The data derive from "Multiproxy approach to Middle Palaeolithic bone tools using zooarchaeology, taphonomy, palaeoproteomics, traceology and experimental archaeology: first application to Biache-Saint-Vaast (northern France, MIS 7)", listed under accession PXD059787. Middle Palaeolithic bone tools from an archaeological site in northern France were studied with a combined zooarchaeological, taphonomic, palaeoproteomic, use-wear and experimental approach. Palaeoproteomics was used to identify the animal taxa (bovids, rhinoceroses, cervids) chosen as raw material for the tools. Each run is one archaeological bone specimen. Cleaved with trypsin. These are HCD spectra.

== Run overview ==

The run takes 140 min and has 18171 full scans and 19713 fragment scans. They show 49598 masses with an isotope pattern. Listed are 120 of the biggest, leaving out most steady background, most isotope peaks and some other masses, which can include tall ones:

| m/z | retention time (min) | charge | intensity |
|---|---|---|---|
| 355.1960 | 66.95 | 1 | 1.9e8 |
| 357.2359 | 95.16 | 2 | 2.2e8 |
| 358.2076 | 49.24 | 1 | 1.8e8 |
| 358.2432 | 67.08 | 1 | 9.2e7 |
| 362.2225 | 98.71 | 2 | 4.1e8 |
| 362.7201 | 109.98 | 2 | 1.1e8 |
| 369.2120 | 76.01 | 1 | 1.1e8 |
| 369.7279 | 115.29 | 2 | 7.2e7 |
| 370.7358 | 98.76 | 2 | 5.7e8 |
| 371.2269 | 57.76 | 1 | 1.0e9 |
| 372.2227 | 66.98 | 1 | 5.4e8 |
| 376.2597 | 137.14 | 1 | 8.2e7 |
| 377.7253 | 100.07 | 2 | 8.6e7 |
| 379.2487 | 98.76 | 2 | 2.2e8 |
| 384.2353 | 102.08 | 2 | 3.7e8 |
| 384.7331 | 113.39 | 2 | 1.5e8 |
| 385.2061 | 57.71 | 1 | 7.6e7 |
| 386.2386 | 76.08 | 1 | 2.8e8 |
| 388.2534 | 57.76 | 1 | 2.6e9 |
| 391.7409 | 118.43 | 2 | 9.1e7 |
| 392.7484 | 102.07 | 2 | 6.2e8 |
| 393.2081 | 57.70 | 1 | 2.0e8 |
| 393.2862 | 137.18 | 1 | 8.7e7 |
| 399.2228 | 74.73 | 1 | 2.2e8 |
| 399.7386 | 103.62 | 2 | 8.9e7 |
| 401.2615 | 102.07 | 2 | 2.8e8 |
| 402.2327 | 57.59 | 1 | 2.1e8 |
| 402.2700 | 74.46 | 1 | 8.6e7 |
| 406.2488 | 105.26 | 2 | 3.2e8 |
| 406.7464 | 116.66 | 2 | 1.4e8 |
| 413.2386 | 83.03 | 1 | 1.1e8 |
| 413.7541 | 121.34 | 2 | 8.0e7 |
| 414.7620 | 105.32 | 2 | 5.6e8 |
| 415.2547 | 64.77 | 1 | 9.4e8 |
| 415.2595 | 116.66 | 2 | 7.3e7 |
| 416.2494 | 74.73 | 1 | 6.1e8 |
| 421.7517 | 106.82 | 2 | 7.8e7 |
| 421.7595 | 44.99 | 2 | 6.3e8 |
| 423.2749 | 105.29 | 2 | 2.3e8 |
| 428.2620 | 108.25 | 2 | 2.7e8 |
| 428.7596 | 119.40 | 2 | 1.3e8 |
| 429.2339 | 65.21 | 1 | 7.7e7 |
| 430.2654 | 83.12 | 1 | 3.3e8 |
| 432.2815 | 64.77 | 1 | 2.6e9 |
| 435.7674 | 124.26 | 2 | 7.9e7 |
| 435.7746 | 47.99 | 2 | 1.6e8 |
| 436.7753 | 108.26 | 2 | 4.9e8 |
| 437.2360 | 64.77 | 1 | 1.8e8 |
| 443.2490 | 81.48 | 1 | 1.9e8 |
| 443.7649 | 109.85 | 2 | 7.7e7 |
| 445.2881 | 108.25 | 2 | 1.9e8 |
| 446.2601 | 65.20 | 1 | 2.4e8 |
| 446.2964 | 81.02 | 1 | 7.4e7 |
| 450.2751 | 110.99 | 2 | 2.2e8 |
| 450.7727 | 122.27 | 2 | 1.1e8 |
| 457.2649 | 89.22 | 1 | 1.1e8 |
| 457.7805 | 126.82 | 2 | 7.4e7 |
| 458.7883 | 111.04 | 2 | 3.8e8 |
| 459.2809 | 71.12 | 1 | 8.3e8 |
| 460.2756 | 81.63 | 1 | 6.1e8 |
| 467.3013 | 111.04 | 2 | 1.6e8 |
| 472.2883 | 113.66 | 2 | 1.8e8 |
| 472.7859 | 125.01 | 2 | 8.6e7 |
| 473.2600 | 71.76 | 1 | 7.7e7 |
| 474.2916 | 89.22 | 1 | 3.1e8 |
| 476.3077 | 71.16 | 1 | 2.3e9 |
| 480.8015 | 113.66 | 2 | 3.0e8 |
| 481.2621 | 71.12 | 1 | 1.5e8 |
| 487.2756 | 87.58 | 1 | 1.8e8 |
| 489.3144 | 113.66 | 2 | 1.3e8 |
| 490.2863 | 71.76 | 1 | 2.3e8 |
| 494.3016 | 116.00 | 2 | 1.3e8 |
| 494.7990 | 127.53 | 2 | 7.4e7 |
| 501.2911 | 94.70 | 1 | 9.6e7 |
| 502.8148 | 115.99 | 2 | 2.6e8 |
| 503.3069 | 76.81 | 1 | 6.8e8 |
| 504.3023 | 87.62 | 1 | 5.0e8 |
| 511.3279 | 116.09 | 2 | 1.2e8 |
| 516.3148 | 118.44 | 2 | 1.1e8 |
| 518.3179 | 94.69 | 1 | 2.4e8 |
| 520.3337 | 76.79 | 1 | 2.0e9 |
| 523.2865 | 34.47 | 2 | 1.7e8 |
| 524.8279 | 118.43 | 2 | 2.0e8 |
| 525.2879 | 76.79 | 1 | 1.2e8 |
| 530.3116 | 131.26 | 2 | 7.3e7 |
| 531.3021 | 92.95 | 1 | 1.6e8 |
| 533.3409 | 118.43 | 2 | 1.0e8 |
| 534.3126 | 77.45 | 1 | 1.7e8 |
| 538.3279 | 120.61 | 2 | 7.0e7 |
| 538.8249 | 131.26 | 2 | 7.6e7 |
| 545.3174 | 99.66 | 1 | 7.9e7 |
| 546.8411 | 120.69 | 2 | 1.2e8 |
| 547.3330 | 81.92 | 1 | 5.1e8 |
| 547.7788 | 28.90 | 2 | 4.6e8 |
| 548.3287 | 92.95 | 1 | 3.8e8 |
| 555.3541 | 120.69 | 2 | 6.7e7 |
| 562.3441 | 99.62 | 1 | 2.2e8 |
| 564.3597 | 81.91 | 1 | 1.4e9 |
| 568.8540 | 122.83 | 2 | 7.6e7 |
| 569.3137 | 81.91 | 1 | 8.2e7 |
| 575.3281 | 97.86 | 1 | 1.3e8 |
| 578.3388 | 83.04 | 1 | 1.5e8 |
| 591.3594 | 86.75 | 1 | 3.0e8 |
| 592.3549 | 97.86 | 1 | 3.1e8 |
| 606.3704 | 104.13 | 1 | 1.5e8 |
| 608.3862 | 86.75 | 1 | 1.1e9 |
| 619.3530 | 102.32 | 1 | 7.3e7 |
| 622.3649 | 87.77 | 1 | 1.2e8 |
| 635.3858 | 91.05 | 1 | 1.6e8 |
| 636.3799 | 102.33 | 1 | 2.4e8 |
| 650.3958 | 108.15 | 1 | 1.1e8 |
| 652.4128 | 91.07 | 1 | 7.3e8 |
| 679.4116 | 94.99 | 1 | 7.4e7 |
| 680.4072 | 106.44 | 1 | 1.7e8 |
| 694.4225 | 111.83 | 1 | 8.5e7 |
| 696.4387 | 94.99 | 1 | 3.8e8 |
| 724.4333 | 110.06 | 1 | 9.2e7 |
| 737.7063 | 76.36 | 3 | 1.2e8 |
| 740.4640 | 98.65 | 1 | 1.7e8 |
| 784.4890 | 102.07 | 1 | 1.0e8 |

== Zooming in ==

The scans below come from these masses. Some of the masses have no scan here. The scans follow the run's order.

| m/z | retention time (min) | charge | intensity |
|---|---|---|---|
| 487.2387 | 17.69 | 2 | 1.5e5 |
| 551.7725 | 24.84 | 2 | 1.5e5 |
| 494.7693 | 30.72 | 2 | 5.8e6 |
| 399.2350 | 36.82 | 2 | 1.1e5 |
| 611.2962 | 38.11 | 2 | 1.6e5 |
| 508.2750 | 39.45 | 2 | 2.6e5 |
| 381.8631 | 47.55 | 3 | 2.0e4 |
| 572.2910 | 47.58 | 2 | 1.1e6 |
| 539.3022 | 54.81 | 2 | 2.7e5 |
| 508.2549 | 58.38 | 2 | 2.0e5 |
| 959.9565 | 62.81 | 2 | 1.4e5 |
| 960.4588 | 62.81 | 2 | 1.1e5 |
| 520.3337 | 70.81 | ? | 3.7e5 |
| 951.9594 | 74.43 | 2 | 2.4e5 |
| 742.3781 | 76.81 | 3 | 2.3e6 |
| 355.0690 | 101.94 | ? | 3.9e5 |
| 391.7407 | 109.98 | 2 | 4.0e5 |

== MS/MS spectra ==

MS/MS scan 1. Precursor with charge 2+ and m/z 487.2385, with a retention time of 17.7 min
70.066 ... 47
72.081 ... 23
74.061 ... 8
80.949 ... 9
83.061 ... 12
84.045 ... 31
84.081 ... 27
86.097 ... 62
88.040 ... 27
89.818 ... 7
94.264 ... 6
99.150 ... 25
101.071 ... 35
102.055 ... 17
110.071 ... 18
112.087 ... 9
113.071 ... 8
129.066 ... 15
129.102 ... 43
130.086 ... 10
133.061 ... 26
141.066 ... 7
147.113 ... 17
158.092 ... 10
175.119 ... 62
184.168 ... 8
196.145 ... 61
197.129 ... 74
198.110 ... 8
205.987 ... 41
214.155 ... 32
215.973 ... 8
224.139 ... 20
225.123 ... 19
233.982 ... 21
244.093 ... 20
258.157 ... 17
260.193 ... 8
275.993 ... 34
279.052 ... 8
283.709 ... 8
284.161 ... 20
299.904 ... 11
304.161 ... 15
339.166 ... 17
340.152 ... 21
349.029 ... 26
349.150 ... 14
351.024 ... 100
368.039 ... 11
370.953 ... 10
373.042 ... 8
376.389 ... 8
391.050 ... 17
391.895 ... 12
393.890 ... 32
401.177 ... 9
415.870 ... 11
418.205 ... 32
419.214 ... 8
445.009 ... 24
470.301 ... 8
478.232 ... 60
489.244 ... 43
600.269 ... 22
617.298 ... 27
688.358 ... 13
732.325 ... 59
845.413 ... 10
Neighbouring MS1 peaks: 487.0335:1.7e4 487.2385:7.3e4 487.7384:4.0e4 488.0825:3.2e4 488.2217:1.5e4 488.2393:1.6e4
Peak identities: 175.119 -> y1 +R; 304.161 -> y2 +E; 418.205 -> y3 +N; 489.244 -> y4 +A; 617.298 -> y5 +Q; 732.325 -> y6 +D; 845.413 -> y7 +L; 158.092 -> y1-NH3; 401.177 -> y3-NH3; 600.269 -> y5-NH3; 224.139 -> b2-H2O; 225.123 -> b2-NH3; 339.166 -> b3-H2O; 340.152 -> b3-NH3; 101.071 -> a1; 214.155 -> a2; 478.232 -> parent-H2O 2+; 84.045 -> Imm-E-H2O; 86.097 -> Imm-L/I; 88.040 -> Imm-D; 102.055 -> Imm-E; 112.087 -> Imm-R-NH3
Top candidate: QLDQANER, 0.99

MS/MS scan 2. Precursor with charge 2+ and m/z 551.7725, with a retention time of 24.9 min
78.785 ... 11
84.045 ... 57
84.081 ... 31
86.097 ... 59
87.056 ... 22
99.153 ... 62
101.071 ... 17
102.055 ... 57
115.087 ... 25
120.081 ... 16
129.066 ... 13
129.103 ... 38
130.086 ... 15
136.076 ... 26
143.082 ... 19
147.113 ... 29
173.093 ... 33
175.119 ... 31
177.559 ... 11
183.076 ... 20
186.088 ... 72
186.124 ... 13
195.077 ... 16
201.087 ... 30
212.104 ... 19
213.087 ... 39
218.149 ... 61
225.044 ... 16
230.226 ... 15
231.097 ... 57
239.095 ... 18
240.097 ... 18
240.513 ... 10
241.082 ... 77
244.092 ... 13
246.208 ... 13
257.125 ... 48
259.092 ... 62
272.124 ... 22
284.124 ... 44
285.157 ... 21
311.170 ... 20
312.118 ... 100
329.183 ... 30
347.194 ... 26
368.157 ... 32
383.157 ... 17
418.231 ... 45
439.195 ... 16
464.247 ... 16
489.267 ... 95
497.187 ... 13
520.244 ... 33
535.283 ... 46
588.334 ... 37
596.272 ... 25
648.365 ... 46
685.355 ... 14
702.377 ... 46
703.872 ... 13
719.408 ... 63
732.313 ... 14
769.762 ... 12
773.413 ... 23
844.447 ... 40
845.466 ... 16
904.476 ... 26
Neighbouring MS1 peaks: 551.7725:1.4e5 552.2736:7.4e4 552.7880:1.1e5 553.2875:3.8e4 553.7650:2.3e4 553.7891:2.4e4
Peak identities: 147.113 -> y1 +K; 218.149 -> y2 +A; 347.194 -> y3 +E; 418.231 -> y4 +A; 489.267 -> y5 +A; 588.334 -> y6 +V; 702.377 -> y7 +N; 773.413 -> y8 +A; 844.447 -> y9 +A; 259.092 -> b2 +EE; 129.103 -> y1-H2O; 130.086 -> y1-NH3; 329.183 -> y3-H2O; 685.355 -> y7-NH3; 241.082 -> b2-H2O; 312.118 -> b3-H2O; 383.157 -> b4-H2O; 596.272 -> b6-H2O; 102.055 -> a1; 231.097 -> a2; 115.087 -> int(AA-CO); 143.082 -> int(AA); 173.093 -> int(EA-CO); 183.076 -> int(EA-H2O); 186.088 -> int(AN); 201.087 -> int(EA); 257.125 -> int(AAN); 272.124 -> int(EAA); 285.157 -> int(ANV); 84.045 -> Imm-E-H2O; 84.081 -> Imm-K-NH3; 87.056 -> Imm-N
Top candidate: EEAANVAAEAK, 0.99

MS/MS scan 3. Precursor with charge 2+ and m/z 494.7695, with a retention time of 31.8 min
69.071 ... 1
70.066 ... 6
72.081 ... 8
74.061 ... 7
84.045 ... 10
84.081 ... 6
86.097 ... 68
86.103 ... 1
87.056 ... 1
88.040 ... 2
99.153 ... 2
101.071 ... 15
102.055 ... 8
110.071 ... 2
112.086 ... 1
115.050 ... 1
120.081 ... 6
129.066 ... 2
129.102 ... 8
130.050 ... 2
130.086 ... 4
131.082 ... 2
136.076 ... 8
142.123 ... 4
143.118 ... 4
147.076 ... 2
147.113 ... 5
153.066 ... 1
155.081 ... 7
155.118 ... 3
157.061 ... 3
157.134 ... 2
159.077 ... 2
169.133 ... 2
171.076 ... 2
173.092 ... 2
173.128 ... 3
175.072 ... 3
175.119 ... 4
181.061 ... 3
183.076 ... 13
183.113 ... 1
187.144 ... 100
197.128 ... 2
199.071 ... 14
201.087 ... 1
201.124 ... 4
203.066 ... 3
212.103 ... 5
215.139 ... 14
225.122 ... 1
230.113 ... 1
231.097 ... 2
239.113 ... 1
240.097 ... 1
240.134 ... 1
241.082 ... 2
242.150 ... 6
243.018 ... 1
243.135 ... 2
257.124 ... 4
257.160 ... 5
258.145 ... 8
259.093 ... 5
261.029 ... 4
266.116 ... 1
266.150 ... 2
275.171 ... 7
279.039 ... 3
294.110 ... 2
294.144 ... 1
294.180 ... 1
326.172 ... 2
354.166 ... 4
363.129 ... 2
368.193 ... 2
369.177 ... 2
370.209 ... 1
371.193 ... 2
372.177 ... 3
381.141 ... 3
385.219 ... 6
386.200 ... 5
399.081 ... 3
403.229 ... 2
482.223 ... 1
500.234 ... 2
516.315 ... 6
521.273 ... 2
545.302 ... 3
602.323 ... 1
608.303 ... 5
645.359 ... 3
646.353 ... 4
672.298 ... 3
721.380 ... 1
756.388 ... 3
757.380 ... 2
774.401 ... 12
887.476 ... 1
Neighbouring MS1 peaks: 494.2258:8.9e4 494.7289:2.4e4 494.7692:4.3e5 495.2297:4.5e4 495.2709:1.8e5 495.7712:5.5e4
Peak identities: 147.113 -> y1 +K; 275.171 -> y2 +Q; 403.229 -> y3 +Q; 516.315 -> y4 +L; 645.359 -> y5 +E; 774.401 -> y6 +E; 887.476 -> y7 +I; 215.139 -> b2 +TI; 129.102 -> y1-H2O; 130.086 -> y1-NH3; 257.160 -> y2-H2O; 258.145 -> y2-NH3; 385.219 -> y3-H2O; 386.200 -> y3-NH3; 756.388 -> y6-H2O; 757.380 -> y6-NH3; 197.128 -> b2-H2O; 326.172 -> b3-H2O; 74.061 -> a1; 187.144 -> a2; 225.122 -> int(IE-H2O); 231.097 -> int(EE-CO); 241.082 -> int(EE-H2O); 242.150 -> int(LQ); 243.135 -> int(IE); 257.124 -> int(QQ); 259.093 -> int(EE); 354.166 -> int(IEE-H2O); 370.209 -> int(LQQ); 371.193 -> int(ELQ); 372.177 -> int(IEE); 500.234 -> int(EELQ); 84.045 -> Imm-E-H2O; 84.081 -> Imm-K-NH3; 86.097 -> Imm-L/I; 101.071 -> Imm-Q; 102.055 -> Imm-E
Top candidate: TIEELQQK, 0.99

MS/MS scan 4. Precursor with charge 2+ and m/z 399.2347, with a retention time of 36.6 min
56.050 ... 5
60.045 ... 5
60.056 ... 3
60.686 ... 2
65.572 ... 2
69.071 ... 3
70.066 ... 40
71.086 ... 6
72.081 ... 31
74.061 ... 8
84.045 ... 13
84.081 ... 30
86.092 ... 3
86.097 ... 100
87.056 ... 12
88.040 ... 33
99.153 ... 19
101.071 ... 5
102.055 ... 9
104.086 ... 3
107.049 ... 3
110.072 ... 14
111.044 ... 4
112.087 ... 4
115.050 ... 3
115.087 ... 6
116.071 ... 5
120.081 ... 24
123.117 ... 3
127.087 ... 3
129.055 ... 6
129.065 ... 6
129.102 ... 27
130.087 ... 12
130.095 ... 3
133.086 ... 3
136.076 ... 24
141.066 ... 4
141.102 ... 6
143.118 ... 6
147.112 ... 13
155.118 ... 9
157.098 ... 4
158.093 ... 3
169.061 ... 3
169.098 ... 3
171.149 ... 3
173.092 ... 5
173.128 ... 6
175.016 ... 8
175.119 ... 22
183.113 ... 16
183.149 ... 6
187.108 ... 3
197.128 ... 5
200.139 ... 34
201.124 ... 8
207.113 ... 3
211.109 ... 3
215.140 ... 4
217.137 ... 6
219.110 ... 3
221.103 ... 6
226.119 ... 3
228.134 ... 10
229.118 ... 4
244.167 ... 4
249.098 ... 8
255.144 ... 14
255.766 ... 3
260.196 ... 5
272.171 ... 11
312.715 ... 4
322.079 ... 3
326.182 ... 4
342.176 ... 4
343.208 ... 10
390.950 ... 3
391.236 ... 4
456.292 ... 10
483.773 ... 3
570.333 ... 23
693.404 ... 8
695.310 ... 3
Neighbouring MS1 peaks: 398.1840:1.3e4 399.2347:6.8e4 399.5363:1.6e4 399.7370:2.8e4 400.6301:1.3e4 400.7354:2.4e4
Peak identities: 175.119 -> y1 +R; 272.171 -> y2 +P; 343.208 -> y3 +A; 456.292 -> y4 +I; 570.333 -> y5 +N; 228.134 -> b2 +NL; 342.176 -> b3 +N; 158.093 -> y1-NH3; 255.144 -> y2-NH3; 326.182 -> y3-NH3; 211.109 -> b2-NH3; 87.056 -> a1; 200.139 -> a2; 70.066 -> Imm-P; 86.097 -> Imm-L/I; 112.087 -> Imm-R-NH3
Top candidate: NLNIAPR, 0.98

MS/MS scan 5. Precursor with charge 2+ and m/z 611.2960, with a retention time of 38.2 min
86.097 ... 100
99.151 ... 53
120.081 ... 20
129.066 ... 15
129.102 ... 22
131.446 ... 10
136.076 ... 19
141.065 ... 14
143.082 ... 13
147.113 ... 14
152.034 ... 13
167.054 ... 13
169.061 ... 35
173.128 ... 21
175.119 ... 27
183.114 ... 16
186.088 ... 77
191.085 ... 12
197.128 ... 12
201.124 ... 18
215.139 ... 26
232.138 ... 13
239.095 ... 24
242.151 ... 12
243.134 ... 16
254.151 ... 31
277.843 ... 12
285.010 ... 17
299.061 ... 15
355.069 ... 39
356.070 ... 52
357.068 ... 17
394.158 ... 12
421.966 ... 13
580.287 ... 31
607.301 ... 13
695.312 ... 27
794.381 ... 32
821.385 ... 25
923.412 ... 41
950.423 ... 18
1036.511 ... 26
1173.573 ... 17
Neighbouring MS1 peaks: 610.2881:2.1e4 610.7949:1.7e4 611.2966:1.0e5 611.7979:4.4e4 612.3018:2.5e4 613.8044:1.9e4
Peak identities: 175.119 -> y1 +R; 580.287 -> y4 +QNY; 695.312 -> y5 +D; 794.381 -> y6 +V; 1036.511 -> y8 +IE; 186.088 -> b2 +GQ; 169.061 -> b2-NH3; 86.097 -> Imm-L/I; 136.076 -> Imm-Y
Top candidate: GQIEVDQNYR, 0.99

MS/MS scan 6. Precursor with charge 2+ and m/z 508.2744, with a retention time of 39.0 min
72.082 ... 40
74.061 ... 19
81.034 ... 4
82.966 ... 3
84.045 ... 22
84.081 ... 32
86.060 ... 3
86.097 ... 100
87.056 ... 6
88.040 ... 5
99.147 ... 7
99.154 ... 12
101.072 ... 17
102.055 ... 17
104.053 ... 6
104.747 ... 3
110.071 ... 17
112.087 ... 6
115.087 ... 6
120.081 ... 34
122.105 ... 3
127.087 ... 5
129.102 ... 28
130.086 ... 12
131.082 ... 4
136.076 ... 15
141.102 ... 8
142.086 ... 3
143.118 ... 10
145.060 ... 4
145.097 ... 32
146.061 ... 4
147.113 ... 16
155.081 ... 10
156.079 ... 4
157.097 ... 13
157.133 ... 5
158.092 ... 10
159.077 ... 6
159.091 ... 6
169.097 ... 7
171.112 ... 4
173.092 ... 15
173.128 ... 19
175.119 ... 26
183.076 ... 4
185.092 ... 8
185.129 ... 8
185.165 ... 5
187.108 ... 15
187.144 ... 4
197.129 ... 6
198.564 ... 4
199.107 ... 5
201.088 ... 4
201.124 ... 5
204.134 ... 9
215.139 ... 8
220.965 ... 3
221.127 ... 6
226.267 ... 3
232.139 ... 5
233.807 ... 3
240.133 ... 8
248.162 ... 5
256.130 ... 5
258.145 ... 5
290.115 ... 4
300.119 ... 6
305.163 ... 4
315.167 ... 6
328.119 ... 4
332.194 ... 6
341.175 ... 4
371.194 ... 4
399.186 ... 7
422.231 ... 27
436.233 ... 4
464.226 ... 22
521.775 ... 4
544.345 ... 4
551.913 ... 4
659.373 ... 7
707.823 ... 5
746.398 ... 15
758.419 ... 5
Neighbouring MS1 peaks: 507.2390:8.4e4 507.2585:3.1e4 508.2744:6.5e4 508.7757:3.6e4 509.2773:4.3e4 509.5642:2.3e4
Peak identities: 147.113 -> y1 +K; 204.134 -> y2 +G; 332.194 -> y3 +Q; 544.345 -> y5 +VL; 659.373 -> y6 +D; 746.398 -> y7 +S; 422.231 -> y8 2+ +P; 173.092 -> b2 +TA; 129.102 -> y1-H2O; 130.086 -> y1-NH3; 187.108 -> y2-NH3; 315.167 -> y3-NH3; 155.081 -> b2-H2O; 74.061 -> a1; 145.097 -> a2; 256.130 -> int(APS); 300.119 -> int(PSD); 399.186 -> int(PSDV); 72.082 -> Imm-V; 84.045 -> Imm-Q-NH3; 84.081 -> Imm-K-NH3; 86.097 -> Imm-L/I; 88.040 -> Imm-D; 101.072 -> Imm-Q
Top candidate: TAPSDVLQGK, 0.99

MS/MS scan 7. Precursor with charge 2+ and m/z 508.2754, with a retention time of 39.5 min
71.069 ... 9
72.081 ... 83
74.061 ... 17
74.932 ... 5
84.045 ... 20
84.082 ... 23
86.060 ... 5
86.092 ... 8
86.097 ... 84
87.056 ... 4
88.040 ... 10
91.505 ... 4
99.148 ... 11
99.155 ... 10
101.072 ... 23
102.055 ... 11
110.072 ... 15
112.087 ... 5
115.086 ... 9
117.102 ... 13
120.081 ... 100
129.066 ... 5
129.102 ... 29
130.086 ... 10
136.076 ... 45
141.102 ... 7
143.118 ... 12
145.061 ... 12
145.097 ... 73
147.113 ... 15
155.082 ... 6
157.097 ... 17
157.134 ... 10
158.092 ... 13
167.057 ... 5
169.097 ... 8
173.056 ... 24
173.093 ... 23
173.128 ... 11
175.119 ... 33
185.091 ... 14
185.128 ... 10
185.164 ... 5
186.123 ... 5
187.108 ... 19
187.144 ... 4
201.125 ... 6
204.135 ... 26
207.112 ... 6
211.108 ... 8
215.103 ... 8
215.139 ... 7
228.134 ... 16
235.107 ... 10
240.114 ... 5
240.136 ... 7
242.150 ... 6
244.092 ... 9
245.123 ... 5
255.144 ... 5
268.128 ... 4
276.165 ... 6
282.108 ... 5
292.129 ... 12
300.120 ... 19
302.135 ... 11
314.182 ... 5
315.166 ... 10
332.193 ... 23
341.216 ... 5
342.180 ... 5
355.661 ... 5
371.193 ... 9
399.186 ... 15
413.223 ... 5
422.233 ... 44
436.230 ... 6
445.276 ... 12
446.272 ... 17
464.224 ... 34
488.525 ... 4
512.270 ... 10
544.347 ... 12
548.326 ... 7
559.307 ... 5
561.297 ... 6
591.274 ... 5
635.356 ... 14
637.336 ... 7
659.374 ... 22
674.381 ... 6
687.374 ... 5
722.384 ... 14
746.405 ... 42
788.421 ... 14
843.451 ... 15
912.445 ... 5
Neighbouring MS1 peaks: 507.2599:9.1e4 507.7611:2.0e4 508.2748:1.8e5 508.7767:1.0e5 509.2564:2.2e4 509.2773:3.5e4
The same precursor as scan 6. Shared peaks include that scan's b2, y1, y2, y3, y5, y6, y7 and y8 2+.
Peak identities: 147.113 -> y1 +K; 204.135 -> y2 +G; 332.193 -> y3 +Q; 445.276 -> y4 +L; 544.347 -> y5 +V; 659.374 -> y6 +D; 746.405 -> y7 +S; 843.451 -> y8 +P; 422.233 -> y8 2+; 173.093 -> b2 +TA; 129.102 -> y1-H2O; 130.086 -> y1-NH3; 186.123 -> y2-H2O; 187.108 -> y2-NH3; 314.182 -> y3-H2O; 315.166 -> y3-NH3; 413.223 -> y8-H2O 2+; 155.082 -> b2-H2O; 74.061 -> a1; 145.097 -> a2; 242.150 -> a3; 282.108 -> int(PSD-H2O); 300.120 -> int(PSD); 302.135 -> int(SDV); 341.216 -> int(VLQ); 399.186 -> int(PSDV); 512.270 -> int(PSDVL); 72.081 -> Imm-V; 84.045 -> Imm-Q-NH3; 84.082 -> Imm-K-NH3; 86.097 -> Imm-L/I; 88.040 -> Imm-D; 101.072 -> Imm-Q
Top candidate: TAPSDVLQGK, 0.99

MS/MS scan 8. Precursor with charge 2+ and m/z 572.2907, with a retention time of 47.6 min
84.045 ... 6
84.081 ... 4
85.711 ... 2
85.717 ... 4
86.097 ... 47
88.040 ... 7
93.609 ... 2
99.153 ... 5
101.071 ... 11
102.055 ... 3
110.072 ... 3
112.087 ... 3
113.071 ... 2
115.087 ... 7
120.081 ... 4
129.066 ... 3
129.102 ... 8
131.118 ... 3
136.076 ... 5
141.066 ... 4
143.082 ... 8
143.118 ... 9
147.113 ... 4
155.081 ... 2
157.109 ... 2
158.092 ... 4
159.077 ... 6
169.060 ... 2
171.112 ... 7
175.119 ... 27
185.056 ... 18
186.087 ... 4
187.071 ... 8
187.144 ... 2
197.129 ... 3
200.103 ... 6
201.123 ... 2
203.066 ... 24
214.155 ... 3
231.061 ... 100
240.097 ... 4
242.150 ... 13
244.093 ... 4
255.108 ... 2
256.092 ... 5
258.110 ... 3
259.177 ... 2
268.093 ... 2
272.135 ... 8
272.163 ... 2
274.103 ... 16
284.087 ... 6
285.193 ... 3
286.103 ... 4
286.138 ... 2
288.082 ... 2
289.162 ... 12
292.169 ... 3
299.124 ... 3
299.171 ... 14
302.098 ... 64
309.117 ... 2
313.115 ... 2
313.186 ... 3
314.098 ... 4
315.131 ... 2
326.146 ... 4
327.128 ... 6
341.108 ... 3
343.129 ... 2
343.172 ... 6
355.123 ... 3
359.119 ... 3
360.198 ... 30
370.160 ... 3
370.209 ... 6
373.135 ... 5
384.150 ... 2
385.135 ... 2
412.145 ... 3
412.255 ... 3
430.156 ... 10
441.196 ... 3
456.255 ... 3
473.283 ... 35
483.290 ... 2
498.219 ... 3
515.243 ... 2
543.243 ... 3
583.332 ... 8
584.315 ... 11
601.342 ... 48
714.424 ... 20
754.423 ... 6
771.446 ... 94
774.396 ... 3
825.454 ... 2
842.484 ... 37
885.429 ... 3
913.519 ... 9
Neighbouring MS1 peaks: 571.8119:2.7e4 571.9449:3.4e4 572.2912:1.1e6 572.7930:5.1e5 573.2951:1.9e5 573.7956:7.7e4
Peak identities: 175.119 -> y1 +R; 289.162 -> y2 +N; 360.198 -> y3 +A; 473.283 -> y4 +I; 601.342 -> y5 +Q; 714.424 -> y6 +L; 771.446 -> y7 +G; 842.484 -> y8 +A; 913.519 -> y9 +A; 231.061 -> b2 +DD; 302.098 -> b3 +A; 373.135 -> b4 +A; 430.156 -> b5 +G; 543.243 -> b6 +L; 157.109 -> y1-H2O; 158.092 -> y1-NH3; 272.135 -> y2-NH3; 343.172 -> y3-NH3; 456.255 -> y4-NH3; 584.315 -> y5-NH3; 754.423 -> y7-NH3; 825.454 -> y8-NH3; 284.087 -> b3-H2O; 355.123 -> b4-H2O; 412.145 -> b5-H2O; 88.040 -> a1; 203.066 -> a2; 274.103 -> a3; 515.243 -> a6; 115.087 -> int(AA-CO); 129.066 -> int(AG); 143.082 -> int(AA); 143.118 -> int(GL-CO); 159.077 -> int(DA-CO); 171.112 -> int(GL); 186.087 -> int(AN); 187.071 -> int(DA); 200.103 -> int(AAG); 214.155 -> int(LQ-CO); 242.150 -> int(LQ); 258.110 -> int(DAA); 299.171 -> int(GLQ); 313.186 -> int(QIA); 315.131 -> int(DAAG); 370.209 -> int(AGLQ); 412.255 -> int(GLQI); 84.045 -> Imm-Q-NH3; 86.097 -> Imm-L/I; 101.071 -> Imm-Q; 112.087 -> Imm-R-NH3
Top candidate: DDAAGLQIANR, 0.99

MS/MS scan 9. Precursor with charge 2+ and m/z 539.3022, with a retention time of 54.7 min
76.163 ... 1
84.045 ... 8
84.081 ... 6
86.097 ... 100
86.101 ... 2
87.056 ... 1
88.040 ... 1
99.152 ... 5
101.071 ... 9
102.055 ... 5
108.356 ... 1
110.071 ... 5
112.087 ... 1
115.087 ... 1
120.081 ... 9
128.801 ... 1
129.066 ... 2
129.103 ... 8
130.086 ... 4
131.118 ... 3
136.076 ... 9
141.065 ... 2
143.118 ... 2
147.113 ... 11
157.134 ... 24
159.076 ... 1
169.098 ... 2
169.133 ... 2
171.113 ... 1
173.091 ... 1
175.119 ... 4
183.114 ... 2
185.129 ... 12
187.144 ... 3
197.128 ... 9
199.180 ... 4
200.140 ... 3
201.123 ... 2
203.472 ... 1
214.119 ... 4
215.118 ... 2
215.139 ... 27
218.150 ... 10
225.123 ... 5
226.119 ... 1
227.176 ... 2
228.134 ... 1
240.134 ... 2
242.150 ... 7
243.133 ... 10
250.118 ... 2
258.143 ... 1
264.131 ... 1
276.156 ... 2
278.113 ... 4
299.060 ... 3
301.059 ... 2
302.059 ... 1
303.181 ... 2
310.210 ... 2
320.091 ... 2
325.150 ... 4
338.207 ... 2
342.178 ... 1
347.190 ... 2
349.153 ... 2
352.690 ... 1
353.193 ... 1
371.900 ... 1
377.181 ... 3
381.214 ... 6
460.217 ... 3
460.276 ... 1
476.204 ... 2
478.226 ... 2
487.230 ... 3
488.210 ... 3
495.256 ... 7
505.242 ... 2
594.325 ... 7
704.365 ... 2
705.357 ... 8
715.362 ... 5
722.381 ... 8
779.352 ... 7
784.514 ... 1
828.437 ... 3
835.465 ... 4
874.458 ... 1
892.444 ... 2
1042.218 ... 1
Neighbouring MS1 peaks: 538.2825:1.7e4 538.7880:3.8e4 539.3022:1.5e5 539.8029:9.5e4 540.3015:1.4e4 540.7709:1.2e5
Peak identities: 147.113 -> y1 +K; 218.150 -> y2 +A; 381.214 -> y3 +Y; 495.256 -> y4 +N; 594.325 -> y5 +V; 722.381 -> y6 +Q; 835.465 -> y7 +L; 243.133 -> b2 +EL; 129.103 -> y1-H2O; 130.086 -> y1-NH3; 200.140 -> y2-H2O; 201.123 -> y2-NH3; 478.226 -> y4-NH3; 705.357 -> y6-NH3; 225.123 -> b2-H2O; 338.207 -> b3-H2O; 102.055 -> a1; 215.139 -> a2; 199.180 -> int(LL-CO); 214.119 -> int(VN); 227.176 -> int(LL); 228.134 -> int(QV); 242.150 -> int(LQ); 250.118 -> int(NY-CO); 278.113 -> int(NY); 342.178 -> int(QVN); 349.153 -> int(NYA); 377.181 -> int(VNY); 505.242 -> int(QVNY); 84.045 -> Imm-E-H2O; 84.081 -> Imm-K-NH3; 86.097 -> Imm-L/I; 87.056 -> Imm-N; 101.071 -> Imm-Q; 136.076 -> Imm-Y
Top candidate: ELLQVNYAK, 0.98

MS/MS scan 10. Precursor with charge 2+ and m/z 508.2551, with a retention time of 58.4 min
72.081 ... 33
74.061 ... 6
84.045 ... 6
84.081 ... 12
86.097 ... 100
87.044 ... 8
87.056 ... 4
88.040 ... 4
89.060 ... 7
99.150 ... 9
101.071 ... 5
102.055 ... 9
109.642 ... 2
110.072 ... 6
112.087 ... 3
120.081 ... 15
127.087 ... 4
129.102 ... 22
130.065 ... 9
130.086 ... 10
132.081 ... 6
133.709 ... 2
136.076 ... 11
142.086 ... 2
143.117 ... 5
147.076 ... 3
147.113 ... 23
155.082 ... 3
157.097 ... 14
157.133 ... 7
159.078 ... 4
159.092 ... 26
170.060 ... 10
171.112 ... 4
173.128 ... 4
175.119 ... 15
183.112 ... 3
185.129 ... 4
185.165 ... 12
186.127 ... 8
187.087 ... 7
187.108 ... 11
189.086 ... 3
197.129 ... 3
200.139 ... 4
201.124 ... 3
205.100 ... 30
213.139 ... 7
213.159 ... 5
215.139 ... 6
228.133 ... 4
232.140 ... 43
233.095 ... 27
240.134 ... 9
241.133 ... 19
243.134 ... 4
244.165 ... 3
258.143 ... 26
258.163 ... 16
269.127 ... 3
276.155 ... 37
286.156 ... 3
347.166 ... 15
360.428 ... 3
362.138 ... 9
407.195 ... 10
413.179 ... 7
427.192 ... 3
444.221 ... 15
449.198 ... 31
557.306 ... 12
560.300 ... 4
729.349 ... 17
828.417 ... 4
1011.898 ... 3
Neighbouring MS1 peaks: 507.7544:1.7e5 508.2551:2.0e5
Peak identities: 175.119 -> y1 +R; 232.140 -> y2 +G; 347.166 -> y3 +D; 444.221 -> y4 +P; 729.349 -> y7 +GEV; 286.156 -> b2 +ER; 427.192 -> y4-NH3; 269.127 -> b2-NH3; 102.055 -> a1; 72.081 -> Imm-V; 84.045 -> Imm-E-H2O; 88.040 -> Imm-D; 112.087 -> Imm-R-NH3
Top candidate: ERGEVPDGR isolated at M+1, 0.98

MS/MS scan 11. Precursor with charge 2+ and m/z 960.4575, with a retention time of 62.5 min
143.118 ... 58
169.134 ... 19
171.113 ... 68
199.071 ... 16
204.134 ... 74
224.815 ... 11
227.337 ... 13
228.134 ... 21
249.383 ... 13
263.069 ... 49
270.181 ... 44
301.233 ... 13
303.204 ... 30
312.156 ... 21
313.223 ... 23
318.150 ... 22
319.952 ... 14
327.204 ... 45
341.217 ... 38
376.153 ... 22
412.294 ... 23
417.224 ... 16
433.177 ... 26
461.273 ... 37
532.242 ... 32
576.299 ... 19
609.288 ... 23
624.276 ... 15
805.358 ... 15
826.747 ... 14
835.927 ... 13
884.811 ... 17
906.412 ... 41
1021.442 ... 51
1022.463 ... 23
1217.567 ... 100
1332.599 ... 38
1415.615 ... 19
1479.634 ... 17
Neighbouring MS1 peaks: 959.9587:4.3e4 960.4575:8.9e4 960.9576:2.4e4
Peak identities: 204.134 -> y2 +GK; 576.299 -> y6; 805.358 -> y8 +ND; 906.412 -> y9 +T; 1021.442 -> y10 +D; 1217.567 -> y12 +PV; 609.288 -> y12 2+; 1332.599 -> y13 +D; 1479.634 -> y14 +M[Oxidation]; 171.113 -> b2 +VA; 270.181 -> b3 +V; 327.204 -> b4 +G; 143.118 -> a2; 228.134 -> int(AVG); 263.069 -> int(M[Oxidation]D); 312.156 -> int(DPV); 318.150 -> int(GIM[Oxidation]); 341.217 -> int(AVGI); 376.153 -> int(IM[Oxidation]D); 433.177 -> int(GIM[Oxidation]D)
Top candidate: VAVGIM[Oxidation]DPVDTNDSSPTGK isolated at M+1, 0.99

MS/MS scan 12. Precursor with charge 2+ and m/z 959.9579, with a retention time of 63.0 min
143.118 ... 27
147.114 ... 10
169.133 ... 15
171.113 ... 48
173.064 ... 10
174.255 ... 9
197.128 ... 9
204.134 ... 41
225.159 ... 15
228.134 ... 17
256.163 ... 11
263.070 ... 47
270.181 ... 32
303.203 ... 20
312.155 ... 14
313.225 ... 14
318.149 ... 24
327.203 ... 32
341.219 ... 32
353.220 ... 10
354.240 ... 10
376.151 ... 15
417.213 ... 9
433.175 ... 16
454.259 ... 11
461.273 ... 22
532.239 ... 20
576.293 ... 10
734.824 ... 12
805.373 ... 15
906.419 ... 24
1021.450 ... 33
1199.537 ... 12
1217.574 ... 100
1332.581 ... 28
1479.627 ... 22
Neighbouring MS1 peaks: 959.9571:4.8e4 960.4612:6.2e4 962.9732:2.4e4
Peak identities: 147.114 -> y1 +K; 204.134 -> y2 +G; 576.293 -> y6; 805.373 -> y8 +ND; 906.419 -> y9 +T; 1021.450 -> y10 +D; 1217.574 -> y12 +PV; 1332.581 -> y13 +D; 1479.627 -> y14 +M[Oxidation]; 171.113 -> b2 +VA; 270.181 -> b3 +V; 327.203 -> b4 +G; 1199.537 -> y12-H2O; 143.118 -> a2; 169.133 -> int(PV-CO); 197.128 -> int(PV); 228.134 -> int(AVG); 263.070 -> int(M[Oxidation]D); 312.155 -> int(DPV); 318.149 -> int(GIM[Oxidation]); 341.219 -> int(AVGI); 376.151 -> int(IM[Oxidation]D); 433.175 -> int(GIM[Oxidation]D)
Top candidate: VAVGIM[Oxidation]DPVDTNDSSPTGK, 0.99

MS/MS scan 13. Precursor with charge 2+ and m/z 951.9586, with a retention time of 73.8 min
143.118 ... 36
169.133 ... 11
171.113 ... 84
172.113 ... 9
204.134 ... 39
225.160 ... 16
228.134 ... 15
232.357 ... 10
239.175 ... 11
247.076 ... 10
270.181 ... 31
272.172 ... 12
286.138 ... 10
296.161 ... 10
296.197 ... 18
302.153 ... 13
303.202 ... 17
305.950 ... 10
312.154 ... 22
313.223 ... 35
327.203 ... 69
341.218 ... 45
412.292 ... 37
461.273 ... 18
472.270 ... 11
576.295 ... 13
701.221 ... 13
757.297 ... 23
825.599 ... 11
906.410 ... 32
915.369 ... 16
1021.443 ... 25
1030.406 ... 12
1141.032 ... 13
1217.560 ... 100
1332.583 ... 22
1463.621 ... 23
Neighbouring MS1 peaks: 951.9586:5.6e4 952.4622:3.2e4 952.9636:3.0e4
Relative to scan 12, the neutral mass is about 16.00 Da lighter. Shared peaks include that scan's b3, b4, y2, y6, y9, y10, y12 and y13. Moved by the same mass: that scan's y14 to 1463.621.
Peak identities: 204.134 -> y2 +GK; 576.295 -> y6; 906.410 -> y9 +TND; 1021.443 -> y10 +D; 1217.560 -> y12 +PV; 1332.583 -> y13 +D; 1463.621 -> y14 +M; 171.113 -> b2 +VA; 270.181 -> b3 +V; 327.203 -> b4 +G; 143.118 -> a2; 228.134 -> int(AVG); 247.076 -> int(MD); 286.138 -> int(SPT); 302.153 -> int(GIM); 312.154 -> int(DPV); 341.218 -> int(AVGI)
Top candidate: VAVGIMDPVDTNDSSPTGK, 0.99

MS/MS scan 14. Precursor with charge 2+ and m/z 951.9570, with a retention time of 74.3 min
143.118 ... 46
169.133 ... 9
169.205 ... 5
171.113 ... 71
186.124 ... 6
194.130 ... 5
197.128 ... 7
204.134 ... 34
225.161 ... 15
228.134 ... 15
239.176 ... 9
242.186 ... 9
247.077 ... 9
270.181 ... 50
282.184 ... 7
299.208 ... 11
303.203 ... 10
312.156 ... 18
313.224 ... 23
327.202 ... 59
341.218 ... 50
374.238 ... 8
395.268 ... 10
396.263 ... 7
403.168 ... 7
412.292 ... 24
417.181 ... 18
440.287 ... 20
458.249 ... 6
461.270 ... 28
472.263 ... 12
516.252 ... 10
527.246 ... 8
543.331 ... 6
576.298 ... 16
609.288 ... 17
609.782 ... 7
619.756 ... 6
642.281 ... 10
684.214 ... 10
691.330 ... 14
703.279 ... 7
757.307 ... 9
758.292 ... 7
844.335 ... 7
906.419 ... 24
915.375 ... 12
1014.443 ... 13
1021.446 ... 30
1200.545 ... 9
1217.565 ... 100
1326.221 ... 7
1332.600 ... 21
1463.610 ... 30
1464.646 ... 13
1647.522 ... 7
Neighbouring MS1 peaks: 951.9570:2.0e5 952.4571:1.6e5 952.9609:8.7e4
The same precursor as scan 13. Shared peaks include scan 13's b3, b4, y2, y6, y9, y10, y12 and y13.
Peak identities: 204.134 -> y2 +GK; 576.298 -> y6; 691.330 -> y7 +D; 906.419 -> y9 +TN; 1021.446 -> y10 +D; 1217.565 -> y12 +PV; 609.288 -> y12 2+; 1332.600 -> y13 +D; 171.113 -> b2 +VA; 270.181 -> b3 +V; 327.202 -> b4 +G; 440.287 -> b5 +I; 186.124 -> y2-H2O; 1200.545 -> y12-NH3; 143.118 -> a2; 242.186 -> a3; 299.208 -> a4; 412.292 -> a5; 169.133 -> int(PV-CO); 197.128 -> int(PV); 228.134 -> int(AVG); 247.077 -> int(MD); 312.156 -> int(DPV); 341.218 -> int(AVGI); 417.181 -> int(GIMD); 527.246 -> int(PVDTN)
Top candidate: VAVGIMDPVDTNDSSPTGK, 0.99

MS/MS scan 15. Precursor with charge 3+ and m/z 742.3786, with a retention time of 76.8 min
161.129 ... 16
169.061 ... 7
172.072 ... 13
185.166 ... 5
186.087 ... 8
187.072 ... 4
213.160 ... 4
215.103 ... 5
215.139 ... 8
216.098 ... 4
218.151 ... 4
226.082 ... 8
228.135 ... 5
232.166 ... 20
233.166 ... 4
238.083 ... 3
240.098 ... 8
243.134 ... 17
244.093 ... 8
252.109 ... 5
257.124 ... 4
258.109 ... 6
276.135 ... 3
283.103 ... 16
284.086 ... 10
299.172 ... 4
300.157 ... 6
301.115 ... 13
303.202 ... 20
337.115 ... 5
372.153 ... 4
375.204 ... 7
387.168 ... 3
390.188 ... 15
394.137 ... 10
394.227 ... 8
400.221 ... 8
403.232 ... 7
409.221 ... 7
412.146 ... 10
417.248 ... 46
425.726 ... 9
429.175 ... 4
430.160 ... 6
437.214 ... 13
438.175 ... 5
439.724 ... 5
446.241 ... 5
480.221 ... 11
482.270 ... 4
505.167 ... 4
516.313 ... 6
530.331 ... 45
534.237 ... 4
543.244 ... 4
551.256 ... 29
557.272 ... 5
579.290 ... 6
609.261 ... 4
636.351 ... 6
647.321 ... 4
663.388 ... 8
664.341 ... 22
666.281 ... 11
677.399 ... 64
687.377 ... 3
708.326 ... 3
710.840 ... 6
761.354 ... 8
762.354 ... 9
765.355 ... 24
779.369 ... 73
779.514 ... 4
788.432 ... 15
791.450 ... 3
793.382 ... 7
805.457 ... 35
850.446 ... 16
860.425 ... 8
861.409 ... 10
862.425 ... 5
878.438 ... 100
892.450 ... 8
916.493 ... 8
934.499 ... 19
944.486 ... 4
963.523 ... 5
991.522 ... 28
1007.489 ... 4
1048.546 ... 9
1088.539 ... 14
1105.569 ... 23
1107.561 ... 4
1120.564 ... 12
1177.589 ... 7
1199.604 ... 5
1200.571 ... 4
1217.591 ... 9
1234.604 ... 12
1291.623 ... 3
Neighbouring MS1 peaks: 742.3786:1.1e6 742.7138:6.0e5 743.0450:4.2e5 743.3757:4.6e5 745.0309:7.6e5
Peak identities: 218.151 -> y2 +AK; 403.232 -> y4 +NA; 516.313 -> y5 +I; 663.388 -> y6 +F; 791.450 -> y7 +Q; 300.157 -> b3 +LGE; 437.214 -> b4 +H; 551.256 -> b5 +N; 276.135 -> b5 2+; 664.341 -> b6 +I; 793.382 -> b7 +E; 892.450 -> b8 +V; 534.237 -> b5-NH3; 647.321 -> b6-NH3; 409.221 -> a4; 636.351 -> a6
Top candidate: LGEHNIEVLEGNEQFINAAK, 0.90

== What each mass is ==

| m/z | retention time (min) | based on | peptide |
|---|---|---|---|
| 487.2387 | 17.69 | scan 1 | QLDQANER |
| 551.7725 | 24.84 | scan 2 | EEAANVAAEAK |
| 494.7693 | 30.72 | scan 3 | TIEELQQK |
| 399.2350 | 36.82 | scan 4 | NLNIAPR |
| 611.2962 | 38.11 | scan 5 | GQIEVDQNYR |
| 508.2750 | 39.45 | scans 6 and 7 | TAPSDVLQGK |
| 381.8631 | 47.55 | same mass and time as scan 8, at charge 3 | DDAAGLQIANR |
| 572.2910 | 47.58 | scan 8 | DDAAGLQIANR |
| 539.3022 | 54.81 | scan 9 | ELLQVNYAK |
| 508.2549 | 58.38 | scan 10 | ERGEVPDGR isolated at M+1 |
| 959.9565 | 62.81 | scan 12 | VAVGIM[Oxidation]DPVDTNDSSPTGK |
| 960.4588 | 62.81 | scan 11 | VAVGIM[Oxidation]DPVDTNDSSPTGK isolated at M+1 |
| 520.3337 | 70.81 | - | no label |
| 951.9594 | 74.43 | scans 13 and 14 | VAVGIMDPVDTNDSSPTGK |
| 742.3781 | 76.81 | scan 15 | LGEHNIEVLEGNEQFINAAK |
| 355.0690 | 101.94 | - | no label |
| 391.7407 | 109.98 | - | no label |